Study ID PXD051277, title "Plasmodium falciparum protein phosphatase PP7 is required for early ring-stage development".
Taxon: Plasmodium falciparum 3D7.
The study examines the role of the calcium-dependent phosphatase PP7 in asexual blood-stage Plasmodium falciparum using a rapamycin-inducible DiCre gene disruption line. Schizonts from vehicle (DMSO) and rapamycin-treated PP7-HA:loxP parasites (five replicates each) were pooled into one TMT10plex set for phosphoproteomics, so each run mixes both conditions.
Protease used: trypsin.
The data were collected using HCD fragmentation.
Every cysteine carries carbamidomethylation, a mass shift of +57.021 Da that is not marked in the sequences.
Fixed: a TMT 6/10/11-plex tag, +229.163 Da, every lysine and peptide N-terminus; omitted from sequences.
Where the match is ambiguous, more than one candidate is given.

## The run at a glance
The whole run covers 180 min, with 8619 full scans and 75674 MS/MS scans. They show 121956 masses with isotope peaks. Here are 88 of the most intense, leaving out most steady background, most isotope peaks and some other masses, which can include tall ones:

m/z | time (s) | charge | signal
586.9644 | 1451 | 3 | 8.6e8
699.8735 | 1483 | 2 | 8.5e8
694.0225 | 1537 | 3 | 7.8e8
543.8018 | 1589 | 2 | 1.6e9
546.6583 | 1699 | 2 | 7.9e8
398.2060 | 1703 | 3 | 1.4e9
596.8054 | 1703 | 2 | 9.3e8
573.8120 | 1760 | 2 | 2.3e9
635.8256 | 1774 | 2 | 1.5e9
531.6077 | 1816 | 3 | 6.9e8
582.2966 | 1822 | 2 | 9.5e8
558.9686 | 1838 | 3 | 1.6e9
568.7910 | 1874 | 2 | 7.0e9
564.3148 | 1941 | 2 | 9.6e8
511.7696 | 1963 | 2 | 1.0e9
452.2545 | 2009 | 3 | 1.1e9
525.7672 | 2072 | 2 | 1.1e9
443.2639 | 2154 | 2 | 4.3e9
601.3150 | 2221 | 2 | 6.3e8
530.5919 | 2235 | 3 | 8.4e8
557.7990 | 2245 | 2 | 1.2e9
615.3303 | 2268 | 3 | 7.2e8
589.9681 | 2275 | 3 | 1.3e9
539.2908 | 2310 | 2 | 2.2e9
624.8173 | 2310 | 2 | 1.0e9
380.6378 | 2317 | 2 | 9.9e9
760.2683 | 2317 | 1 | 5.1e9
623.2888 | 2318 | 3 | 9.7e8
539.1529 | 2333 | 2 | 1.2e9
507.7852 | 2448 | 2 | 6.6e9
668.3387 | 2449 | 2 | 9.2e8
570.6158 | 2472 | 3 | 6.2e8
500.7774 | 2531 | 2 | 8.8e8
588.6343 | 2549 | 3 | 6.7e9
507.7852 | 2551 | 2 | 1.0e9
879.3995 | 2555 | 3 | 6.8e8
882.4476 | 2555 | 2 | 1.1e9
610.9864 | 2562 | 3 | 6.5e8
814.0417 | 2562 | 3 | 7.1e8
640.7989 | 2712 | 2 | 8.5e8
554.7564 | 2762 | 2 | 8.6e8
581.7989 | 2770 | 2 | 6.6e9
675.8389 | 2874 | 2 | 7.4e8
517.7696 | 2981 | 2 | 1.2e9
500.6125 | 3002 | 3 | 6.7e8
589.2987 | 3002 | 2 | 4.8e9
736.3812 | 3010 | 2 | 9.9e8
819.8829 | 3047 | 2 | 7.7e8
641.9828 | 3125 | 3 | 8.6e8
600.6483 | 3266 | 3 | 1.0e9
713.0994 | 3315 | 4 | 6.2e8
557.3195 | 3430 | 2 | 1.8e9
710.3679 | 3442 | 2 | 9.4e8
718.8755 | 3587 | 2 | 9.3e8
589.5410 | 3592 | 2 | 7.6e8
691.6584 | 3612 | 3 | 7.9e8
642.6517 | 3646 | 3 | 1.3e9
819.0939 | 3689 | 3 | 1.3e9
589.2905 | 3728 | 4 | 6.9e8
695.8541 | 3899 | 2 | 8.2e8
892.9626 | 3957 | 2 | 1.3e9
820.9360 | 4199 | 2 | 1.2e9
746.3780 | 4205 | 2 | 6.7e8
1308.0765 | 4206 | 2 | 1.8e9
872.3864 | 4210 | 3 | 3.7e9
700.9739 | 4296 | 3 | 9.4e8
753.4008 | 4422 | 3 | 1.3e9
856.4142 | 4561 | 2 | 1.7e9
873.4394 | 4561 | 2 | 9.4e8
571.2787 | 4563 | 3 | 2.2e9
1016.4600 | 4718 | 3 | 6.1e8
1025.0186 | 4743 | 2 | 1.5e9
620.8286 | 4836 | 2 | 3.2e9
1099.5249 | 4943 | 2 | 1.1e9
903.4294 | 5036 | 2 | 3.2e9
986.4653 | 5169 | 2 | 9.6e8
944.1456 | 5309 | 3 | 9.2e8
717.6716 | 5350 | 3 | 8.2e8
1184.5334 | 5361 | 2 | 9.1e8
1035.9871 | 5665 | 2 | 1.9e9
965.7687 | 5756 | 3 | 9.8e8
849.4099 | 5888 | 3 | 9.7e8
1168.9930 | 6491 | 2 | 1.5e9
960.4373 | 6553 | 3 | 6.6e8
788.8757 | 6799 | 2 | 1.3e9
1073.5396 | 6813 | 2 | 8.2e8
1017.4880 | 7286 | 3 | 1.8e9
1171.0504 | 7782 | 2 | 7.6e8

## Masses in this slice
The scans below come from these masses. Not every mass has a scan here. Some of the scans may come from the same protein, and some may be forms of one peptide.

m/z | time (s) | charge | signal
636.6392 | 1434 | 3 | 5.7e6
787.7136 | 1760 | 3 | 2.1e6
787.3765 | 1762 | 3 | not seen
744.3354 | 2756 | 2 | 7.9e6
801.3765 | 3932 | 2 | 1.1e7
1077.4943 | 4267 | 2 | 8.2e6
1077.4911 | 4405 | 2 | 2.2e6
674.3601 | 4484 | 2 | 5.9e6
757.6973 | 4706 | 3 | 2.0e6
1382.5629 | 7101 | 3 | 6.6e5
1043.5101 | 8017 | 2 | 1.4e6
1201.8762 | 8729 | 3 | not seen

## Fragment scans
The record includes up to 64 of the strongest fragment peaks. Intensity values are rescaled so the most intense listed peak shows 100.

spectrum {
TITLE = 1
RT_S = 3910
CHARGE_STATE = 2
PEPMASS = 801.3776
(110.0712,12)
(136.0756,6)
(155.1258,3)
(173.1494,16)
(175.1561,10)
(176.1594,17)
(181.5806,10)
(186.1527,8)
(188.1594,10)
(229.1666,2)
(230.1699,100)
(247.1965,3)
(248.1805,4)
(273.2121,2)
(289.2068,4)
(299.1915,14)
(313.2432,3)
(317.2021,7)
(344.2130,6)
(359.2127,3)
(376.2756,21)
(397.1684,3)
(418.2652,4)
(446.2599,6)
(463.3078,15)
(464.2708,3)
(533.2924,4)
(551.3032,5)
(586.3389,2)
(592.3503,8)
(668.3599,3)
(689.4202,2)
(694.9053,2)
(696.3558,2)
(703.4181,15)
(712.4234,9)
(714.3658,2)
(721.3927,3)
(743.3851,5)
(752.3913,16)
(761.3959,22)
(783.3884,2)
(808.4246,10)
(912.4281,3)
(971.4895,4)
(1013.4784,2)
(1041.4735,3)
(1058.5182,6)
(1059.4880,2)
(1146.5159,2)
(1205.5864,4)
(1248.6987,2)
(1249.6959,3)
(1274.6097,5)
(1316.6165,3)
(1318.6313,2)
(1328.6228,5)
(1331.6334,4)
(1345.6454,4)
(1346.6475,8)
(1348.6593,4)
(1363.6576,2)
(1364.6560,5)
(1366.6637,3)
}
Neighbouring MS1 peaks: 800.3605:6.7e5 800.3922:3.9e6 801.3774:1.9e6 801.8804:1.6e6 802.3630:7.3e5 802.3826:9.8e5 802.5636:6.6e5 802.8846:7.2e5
Identified fragments:
376.2756 → y1
463.3078 → y2
592.3503 → y3
721.3927 → y4
808.4246 → y5
971.4895 → y6
1058.5182 → y7
1205.5864 → y8
397.1684 → b1
446.2599 → b2-H3PO4
533.2924 → b3-H3PO4
696.3558 → b4-H3PO4
783.3884 → b5-H3PO4
912.4281 → b6-H3PO4
1041.4735 → b7-H3PO4
752.3913 → prec-H3PO4 2+
136.0756 → imm(Y)
230.1699 → cleaved tag
Suggested sequence: S(ph)FSYSEESK
Posterior probability: 98%
From: Uncharacterized protein (PF3D7_1339300, A0A5K1K8I2)

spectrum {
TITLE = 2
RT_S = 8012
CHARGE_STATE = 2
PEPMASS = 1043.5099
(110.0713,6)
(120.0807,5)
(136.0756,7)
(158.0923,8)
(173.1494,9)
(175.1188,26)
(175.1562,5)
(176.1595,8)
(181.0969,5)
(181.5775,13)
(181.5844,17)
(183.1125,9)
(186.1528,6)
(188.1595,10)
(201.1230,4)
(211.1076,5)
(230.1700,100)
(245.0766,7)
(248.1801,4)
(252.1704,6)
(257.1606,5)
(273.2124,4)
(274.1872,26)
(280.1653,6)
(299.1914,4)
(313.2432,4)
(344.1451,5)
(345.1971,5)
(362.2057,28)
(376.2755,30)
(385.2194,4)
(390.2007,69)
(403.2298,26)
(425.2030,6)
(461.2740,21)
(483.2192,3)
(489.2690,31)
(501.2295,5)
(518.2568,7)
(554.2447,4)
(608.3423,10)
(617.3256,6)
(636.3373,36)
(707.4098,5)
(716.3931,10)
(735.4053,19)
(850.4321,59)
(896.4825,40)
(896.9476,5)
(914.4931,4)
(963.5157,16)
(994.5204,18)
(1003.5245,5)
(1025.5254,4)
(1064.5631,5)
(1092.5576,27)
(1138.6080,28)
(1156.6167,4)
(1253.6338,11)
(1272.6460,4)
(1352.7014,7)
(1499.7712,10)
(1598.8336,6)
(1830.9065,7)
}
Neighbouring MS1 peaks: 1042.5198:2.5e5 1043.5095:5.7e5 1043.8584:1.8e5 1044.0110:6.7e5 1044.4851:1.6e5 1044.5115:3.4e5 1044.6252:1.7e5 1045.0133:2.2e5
Identified fragments:
175.1188 → y1
274.1872 → y2
403.2298 → y3
518.2568 → y4
617.3256 → y5
716.3931 → y6
390.2007 → b1
489.2690 → b2
636.3373 → b3
735.4053 → b4
850.4321 → b5
963.5157 → b6
1092.5576 → b7
158.0923 → y1-NH3
257.1606 → y2-NH3
385.2194 → y3-H2O
501.2295 → y4-NH3
896.4825 → y8-H3PO4
1025.5254 → y9-H3PO4
1138.6080 → y10-H3PO4
1253.6338 → y11-H3PO4
1352.7014 → y12-H3PO4
1499.7712 → y13-H3PO4
1598.8336 → y14-H3PO4
1272.6460 → b9-H3PO4
362.2057 → a1
461.2740 → a2
608.3423 → a3
707.4098 → a4
1064.5631 → a7
994.5204 → prec-H3PO4 2+
245.0766 → internal DE
344.1451 → internal VDE
120.0807 → imm(F)
230.1700 → cleaved tag
Suggested sequence: CVFVDLEPT(ph)VVDEVR
Posterior probability: 99%
From: Tubulin alpha chain (PF3D7_0903700, Q6ZLZ9)

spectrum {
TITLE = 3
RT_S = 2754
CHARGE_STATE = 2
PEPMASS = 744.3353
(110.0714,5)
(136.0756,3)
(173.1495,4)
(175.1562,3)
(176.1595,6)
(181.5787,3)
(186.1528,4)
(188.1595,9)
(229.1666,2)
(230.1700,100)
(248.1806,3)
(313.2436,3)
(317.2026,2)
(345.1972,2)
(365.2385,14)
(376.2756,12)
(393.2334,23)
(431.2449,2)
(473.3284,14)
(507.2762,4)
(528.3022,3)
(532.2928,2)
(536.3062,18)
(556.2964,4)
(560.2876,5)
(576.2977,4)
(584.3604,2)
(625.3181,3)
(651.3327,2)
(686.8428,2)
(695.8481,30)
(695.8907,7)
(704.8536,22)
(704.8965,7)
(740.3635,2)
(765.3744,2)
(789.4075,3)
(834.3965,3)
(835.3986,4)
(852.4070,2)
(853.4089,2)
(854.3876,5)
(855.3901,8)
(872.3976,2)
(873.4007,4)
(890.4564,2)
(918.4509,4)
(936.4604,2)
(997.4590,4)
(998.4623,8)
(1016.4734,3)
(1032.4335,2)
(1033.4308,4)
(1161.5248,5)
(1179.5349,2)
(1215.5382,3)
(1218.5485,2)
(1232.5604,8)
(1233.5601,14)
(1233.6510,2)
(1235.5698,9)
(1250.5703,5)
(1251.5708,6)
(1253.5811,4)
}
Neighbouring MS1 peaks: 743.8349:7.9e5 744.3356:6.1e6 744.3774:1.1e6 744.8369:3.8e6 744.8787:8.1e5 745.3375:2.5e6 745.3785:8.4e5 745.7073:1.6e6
Identified fragments:
376.2756 → y1
536.3062 → y2
651.3327 → y3
765.3744 → y4
393.2334 → b1
556.2964 → b2
834.3965 → y5-H3PO4
997.4590 → y6-H3PO4
625.3181 → b3-H3PO4
854.3876 → b5-H3PO4
365.2385 → a1
528.3022 → a2
136.0756 → imm(Y)
230.1700 → cleaved tag
Suggested sequence: YYS(ph)NDCK
Posterior probability: 99%
From: Polypyrimidine tract-binding protein, putative (PF3D7_0606500, C6KSR3)

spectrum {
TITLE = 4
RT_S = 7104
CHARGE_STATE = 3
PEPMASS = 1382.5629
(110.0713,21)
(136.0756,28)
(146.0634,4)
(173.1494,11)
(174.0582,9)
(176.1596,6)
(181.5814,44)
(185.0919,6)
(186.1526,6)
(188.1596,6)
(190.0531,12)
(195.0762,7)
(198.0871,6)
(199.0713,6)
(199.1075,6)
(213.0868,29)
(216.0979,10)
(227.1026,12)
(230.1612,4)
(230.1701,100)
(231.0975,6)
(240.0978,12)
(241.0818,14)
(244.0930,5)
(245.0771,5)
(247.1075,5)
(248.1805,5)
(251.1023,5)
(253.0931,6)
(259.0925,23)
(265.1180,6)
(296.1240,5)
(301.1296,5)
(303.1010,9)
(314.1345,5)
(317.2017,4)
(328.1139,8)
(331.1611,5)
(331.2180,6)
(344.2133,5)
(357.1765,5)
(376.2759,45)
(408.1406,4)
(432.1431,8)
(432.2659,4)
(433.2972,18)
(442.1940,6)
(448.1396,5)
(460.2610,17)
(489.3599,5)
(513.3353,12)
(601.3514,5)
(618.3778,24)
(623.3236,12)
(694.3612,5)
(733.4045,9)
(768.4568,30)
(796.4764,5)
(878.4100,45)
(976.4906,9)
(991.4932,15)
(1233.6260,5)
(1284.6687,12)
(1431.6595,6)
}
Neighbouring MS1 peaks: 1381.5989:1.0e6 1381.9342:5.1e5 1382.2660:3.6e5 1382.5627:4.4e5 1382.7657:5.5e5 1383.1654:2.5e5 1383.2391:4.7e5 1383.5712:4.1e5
Identified fragments:
376.2759 → y1
433.2972 → y2
618.3778 → y4
733.4045 → y5
976.4906 → y7
1233.6260 → y10
331.2180 → b1
460.2610 → b2
623.3236 → b3
694.3612 → b4
601.3514 → y4-NH3
878.4100 → b6-H3PO4
991.4932 → b7-H3PO4
432.2659 → a2
357.1765 → internal INE
408.1406 → internal EDY
136.0756 → imm(Y)
230.1701 → cleaved tag
Suggested sequence: TEYAS(ph)DIAS(ph)NADMNTAEDYDMTNGSINEDGQGK
Posterior probability: 45%
Alternative assignments: TEYAS(ph)DIASNADMNT(ph)AEDYDMTNGSINEDGQGK (20%); TEYAS(ph)DIASNADMNTAEDYDMT(ph)NGSINEDGQGK (15%); TEYAS(ph)DIASNADMNTAEDY(ph)DMTNGSINEDGQGK (10%)
From: Uncharacterized protein (PF3D7_1339300, A0A5K1K8I2)

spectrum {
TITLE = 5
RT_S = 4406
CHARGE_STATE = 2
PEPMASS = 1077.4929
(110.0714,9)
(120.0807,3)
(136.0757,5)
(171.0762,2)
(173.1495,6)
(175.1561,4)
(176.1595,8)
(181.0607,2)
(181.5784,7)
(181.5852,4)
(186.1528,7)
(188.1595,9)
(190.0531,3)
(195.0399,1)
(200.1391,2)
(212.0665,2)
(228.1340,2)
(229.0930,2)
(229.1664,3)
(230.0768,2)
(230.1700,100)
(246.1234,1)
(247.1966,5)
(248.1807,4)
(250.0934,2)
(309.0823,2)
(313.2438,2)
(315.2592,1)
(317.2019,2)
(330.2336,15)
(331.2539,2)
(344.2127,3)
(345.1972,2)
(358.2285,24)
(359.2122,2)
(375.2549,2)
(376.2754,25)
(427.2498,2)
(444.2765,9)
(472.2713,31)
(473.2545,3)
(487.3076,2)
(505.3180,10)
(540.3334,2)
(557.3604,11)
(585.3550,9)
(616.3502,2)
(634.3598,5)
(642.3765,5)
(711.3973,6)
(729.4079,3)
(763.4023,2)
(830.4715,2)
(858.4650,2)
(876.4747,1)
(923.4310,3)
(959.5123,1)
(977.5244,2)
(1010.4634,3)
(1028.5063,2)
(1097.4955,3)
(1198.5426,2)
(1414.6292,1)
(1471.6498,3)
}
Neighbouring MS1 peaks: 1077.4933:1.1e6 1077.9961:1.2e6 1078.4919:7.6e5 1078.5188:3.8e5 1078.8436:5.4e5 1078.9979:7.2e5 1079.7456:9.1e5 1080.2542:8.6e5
Identified fragments:
376.2754 → y1
505.3180 → y2
634.3598 → y3
763.4023 → y4
923.4310 → y5
1010.4634 → y6
1097.4955 → y7
358.2285 → b1
472.2713 → b2
585.3550 → b3
642.3765 → b4
729.4079 → b5
876.4747 → b6
487.3076 → y2-H2O
616.3502 → y3-H2O
1414.6292 → y10-H3PO4
1471.6498 → y11-H3PO4
711.3973 → b5-H2O
858.4650 → b6-H2O
959.5123 → b7-H3PO4
330.2336 → a1
444.2765 → a2
557.3604 → a3
1028.5063 → prec-H3PO4 2+
200.1391 → internal NI-CO
228.1340 → internal NI
120.0807 → imm(F)
230.1700 → cleaved tag
Suggested sequence: QNIGSFT(ph)SSCEEEK
Posterior probability: 50%
Alternative assignments: QNIGSFTS(ph)SCEEEK (35%); QNIGS(ph)FTSSCEEEK (10%)
From: Uncharacterized protein (PF3D7_1449800, Q8IKX7)

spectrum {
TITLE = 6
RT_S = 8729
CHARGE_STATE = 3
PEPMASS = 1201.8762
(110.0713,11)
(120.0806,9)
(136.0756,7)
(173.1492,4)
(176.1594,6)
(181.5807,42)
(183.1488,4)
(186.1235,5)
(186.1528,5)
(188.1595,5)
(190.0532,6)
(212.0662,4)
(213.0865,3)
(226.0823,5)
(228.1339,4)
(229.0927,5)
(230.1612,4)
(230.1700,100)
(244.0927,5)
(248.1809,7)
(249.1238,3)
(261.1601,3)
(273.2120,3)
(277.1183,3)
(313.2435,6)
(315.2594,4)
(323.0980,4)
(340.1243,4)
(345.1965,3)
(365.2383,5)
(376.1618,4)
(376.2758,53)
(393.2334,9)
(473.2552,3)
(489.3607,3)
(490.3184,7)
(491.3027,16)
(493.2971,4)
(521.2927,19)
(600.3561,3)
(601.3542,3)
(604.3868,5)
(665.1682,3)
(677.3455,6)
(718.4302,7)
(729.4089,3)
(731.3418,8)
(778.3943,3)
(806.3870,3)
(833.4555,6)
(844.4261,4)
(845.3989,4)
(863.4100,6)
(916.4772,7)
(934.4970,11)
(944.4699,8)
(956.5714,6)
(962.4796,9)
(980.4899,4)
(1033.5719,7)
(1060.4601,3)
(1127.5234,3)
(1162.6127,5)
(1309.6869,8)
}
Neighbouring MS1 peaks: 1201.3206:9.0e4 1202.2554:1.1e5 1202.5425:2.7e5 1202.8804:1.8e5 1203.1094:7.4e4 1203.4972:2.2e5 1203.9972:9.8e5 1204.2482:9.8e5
Identified fragments: no assignments
Suggested sequence: none found

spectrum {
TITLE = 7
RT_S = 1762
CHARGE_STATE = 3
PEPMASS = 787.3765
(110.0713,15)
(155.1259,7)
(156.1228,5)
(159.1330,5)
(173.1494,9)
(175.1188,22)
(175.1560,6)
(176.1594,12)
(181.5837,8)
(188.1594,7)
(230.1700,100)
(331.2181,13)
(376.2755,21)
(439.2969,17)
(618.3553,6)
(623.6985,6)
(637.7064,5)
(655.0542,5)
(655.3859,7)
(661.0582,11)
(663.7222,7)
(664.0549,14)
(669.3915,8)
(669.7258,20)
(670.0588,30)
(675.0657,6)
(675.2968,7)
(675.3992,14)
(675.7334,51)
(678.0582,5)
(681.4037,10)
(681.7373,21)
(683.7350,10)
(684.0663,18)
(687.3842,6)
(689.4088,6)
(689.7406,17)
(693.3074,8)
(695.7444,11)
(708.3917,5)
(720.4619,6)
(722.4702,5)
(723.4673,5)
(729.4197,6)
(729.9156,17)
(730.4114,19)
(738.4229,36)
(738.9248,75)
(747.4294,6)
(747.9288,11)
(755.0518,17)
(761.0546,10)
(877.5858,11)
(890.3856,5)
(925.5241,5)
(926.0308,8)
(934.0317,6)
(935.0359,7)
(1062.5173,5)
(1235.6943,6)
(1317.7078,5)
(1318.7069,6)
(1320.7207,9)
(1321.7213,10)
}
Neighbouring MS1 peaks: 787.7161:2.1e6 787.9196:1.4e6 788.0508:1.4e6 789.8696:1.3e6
Identified fragments:
376.2755 → y1
877.5858 → y4
439.2969 → y4 2+
1235.6943 → y7
618.3553 → y7 2+
331.2181 → b1
693.3074 → b4
675.2968 → b4-H2O
890.3856 → b6-H3PO4
110.0713 → imm(H)
230.1700 → cleaved tag
Suggested sequence: TCSDNT(ph)HNEDGSKK
Posterior probability: 80%
Alternative assignments: TCS(ph)DNTHNEDGSKK (10%)
From: Uncharacterized protein (PF3D7_1339300, A0A5K1K8I2)

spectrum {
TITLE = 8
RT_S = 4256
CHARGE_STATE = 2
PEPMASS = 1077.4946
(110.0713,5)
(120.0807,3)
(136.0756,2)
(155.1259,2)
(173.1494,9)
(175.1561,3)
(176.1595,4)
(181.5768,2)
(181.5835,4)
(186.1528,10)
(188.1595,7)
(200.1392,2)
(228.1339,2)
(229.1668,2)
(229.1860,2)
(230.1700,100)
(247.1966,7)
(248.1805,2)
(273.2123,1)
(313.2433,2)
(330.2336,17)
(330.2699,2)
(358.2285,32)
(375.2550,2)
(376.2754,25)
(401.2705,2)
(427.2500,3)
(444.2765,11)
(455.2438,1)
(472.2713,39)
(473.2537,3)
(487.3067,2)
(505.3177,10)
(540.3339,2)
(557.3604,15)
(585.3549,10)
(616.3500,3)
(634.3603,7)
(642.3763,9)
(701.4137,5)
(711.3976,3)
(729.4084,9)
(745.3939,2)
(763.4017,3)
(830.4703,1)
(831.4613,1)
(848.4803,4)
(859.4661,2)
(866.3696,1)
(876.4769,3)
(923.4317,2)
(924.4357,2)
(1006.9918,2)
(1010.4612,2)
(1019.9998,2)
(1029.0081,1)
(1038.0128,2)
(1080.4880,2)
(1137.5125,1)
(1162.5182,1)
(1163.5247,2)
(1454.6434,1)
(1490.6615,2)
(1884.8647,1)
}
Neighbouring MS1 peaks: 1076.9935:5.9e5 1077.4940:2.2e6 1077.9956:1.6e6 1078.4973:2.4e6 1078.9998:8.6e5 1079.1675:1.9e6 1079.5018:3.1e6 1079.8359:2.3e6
Identified fragments:
376.2754 → y1
505.3177 → y2
634.3603 → y3
763.4017 → y4
923.4317 → y5
1010.4612 → y6
358.2285 → b1
472.2713 → b2
585.3549 → b3
642.3763 → b4
729.4084 → b5
876.4769 → b6
487.3067 → y2-H2O
616.3500 → y3-H2O
745.3939 → y4-H2O
455.2438 → b2-NH3
711.3976 → b5-H2O
330.2336 → a1
444.2765 → a2
557.3604 → a3
701.4137 → a5
848.4803 → a6
200.1392 → internal NI-CO
228.1339 → internal NI
120.0807 → imm(F)
230.1700 → cleaved tag
924.4357 → y5 13C
Suggested sequence: QNIGSFT(ph)SSCEEEK
Posterior probability: 50%
Alternative assignments: QNIGSFTS(ph)SCEEEK (45%)
From: Uncharacterized protein (PF3D7_1449800, Q8IKX7)

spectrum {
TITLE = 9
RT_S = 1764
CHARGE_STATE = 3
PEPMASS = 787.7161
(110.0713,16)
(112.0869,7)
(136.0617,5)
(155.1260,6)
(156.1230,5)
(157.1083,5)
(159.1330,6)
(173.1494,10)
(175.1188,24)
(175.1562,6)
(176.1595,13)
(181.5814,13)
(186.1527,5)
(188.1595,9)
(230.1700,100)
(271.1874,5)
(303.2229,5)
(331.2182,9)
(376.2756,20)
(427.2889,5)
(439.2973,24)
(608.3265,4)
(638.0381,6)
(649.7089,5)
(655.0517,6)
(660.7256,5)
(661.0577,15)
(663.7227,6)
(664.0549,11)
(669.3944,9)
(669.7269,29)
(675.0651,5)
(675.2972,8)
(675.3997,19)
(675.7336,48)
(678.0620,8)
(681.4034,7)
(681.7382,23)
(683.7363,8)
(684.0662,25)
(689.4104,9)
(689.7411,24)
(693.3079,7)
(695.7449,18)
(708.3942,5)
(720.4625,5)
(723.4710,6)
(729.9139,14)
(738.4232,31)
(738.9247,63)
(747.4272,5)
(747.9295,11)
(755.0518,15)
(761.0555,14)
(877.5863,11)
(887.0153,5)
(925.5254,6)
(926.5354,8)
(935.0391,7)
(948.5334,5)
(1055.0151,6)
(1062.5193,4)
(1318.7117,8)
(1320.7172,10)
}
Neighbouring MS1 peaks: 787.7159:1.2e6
Identified fragments:
376.2756 → y1
877.5863 → y4
439.2973 → y4 2+
331.2182 → b1
693.3079 → b4
675.2972 → b4-H2O
303.2229 → a1
110.0713 → imm(H)
230.1700 → cleaved tag
Suggested sequence: TCSDNT(ph)HNEDGSKK via the M+1 peak
Posterior probability: 35%
Alternative assignments: something unlisted (65%)
From: Uncharacterized protein (PF3D7_1339300, A0A5K1K8I2), if the peptide is right

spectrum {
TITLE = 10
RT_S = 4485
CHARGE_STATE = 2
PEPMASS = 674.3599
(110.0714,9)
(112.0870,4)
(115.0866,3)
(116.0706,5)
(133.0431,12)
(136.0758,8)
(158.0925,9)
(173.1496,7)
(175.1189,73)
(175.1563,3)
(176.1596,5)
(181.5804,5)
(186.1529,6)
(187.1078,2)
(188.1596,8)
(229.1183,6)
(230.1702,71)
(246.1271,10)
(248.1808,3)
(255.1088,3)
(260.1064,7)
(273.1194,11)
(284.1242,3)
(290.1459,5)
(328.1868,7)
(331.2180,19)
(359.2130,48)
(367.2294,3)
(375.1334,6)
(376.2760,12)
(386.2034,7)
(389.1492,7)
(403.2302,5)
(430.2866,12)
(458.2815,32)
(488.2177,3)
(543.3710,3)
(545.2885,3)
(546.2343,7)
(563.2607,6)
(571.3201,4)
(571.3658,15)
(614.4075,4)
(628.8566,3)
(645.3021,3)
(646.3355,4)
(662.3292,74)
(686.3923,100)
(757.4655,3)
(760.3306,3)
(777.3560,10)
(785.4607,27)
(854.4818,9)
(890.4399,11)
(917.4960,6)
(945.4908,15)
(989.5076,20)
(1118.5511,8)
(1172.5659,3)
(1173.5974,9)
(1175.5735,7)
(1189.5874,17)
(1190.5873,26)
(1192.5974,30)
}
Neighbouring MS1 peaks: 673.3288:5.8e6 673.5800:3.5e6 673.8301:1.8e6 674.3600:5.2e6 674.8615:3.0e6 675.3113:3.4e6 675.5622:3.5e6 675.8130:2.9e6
Identified fragments:
175.1189 → y1
290.1459 → y2
403.2302 → y3
563.2607 → y4
662.3292 → y5
777.3560 → y6
890.4399 → y7
989.5076 → y8
359.2130 → b1
458.2815 → b2
571.3658 → b3
686.3923 → b4
785.4607 → b5
945.4908 → b6
1173.5974 → b8
158.0925 → y1-NH3
273.1194 → y2-NH3
386.2034 → y3-NH3
546.2343 → y4-NH3
645.3021 → y5-NH3
760.3306 → y6-NH3
331.2180 → a1
430.2866 → a2
543.3710 → a3
757.4655 → a5
917.4960 → a6
229.1183 → internal ID
260.1064 → internal VC
328.1868 → internal VID
375.1334 → internal DVC
389.1492 → internal CLD
488.2177 → internal IDVC
112.0870 → imm(R-NH3)
133.0431 → imm(C(cam))
230.1702 → cleaved tag
Suggested sequence: EVIDVCLDR
Posterior probability: 99%
From: Tubulin alpha chain (PF3D7_0903700, Q6ZLZ9)

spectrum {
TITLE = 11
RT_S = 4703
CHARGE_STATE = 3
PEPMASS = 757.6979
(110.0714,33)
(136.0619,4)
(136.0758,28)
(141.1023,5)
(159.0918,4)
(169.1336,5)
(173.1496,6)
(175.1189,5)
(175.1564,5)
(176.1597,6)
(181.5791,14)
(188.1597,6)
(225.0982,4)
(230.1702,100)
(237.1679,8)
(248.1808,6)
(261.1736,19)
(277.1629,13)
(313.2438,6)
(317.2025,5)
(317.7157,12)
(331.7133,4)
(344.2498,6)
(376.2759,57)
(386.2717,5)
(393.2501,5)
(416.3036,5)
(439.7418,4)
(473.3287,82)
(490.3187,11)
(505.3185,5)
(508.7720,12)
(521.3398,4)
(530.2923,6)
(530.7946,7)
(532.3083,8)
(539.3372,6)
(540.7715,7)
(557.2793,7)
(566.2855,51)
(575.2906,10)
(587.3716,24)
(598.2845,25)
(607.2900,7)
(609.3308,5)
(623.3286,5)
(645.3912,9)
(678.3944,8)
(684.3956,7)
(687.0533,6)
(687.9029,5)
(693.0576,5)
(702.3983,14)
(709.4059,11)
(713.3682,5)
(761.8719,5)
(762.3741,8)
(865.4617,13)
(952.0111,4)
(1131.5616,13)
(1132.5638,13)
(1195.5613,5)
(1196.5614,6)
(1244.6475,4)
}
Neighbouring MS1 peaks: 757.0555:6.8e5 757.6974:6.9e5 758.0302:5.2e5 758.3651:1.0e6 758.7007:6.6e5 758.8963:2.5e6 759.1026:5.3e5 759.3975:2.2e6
Identified fragments:
376.2759 → y1
473.3287 → y2
237.1679 → y2 2+
587.3716 → y3
702.3983 → y4
865.4617 → y5
386.2717 → b1
331.7133 → b3 2+
532.3083 → b2-NH3
645.3912 → b3-NH3
439.7418 → b5-H3PO4 2+
540.7715 → b7-H3PO4 2+
1195.5613 → b8-H3PO4
598.2845 → b8-H3PO4 2+
521.3398 → a2
136.0758 → imm(Y)
230.1702 → cleaved tag
1196.5614 → b8-H3PO4 13C
Suggested sequence: RYLM(ox)S(ph)SDDIYDNPK
Posterior probability: 90%
Alternative assignments: RYLM(ox)SS(ph)DDIYDNPK (10%)
From: Polypyrimidine tract-binding protein, putative (PF3D7_0606500, C6KSR3)

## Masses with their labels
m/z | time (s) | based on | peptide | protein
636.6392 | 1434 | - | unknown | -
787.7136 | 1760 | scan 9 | TCSDNT(ph)HNEDGSKK via the M+1 peak (only a guess) | Uncharacterized protein (A0A5K1K8I2), if the peptide is right
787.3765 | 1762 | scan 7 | TCSDNT(ph)HNEDGSKK (site uncertain) | Uncharacterized protein (A0A5K1K8I2)
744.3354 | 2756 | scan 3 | YYS(ph)NDCK | Polypyrimidine tract-binding protein, putative (C6KSR3)
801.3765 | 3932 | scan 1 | S(ph)FSYSEESK | Uncharacterized protein (A0A5K1K8I2)
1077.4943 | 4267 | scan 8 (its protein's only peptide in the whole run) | QNIGSFT(ph)SSCEEEK (site uncertain) | Uncharacterized protein (Q8IKX7) (rests on one peptide)
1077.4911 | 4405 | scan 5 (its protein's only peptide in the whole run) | QNIGSFT(ph)SSCEEEK (site uncertain) | Uncharacterized protein (Q8IKX7) (rests on one peptide)
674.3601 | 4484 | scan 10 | EVIDVCLDR | Tubulin alpha chain (Q6ZLZ9)
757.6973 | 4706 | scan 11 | RYLM(ox)S(ph)SDDIYDNPK (site uncertain) | Polypyrimidine tract-binding protein, putative (C6KSR3)
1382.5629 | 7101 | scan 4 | TEYAS(ph)DIAS(ph)NADMNTAEDYDMTNGSINEDGQGK (site uncertain) | Uncharacterized protein (A0A5K1K8I2)
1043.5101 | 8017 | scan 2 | CVFVDLEPT(ph)VVDEVR | Tubulin alpha chain (Q6ZLZ9)
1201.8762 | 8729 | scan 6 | unknown | -

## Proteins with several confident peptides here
- Scans 1, 4 and 7: 3 peptides of Uncharacterized protein (PF3D7_1339300, A0A5K1K8I2). These scans cover residues 106-128 and 235-267 of its 275 residues. Scan 9 may belong here too.
- Scans 2 and 10: 2 peptides of Tubulin alpha chain (PF3D7_0903700, Q6ZLZ9). These scans cover residues 65-79 and 113-121 of its 453 residues.
- Scans 3 and 11: 2 peptides of Polypyrimidine tract-binding protein, putative (PF3D7_0606500, C6KSR3). These scans cover residues 22-35 and 149-155 of its 663 residues.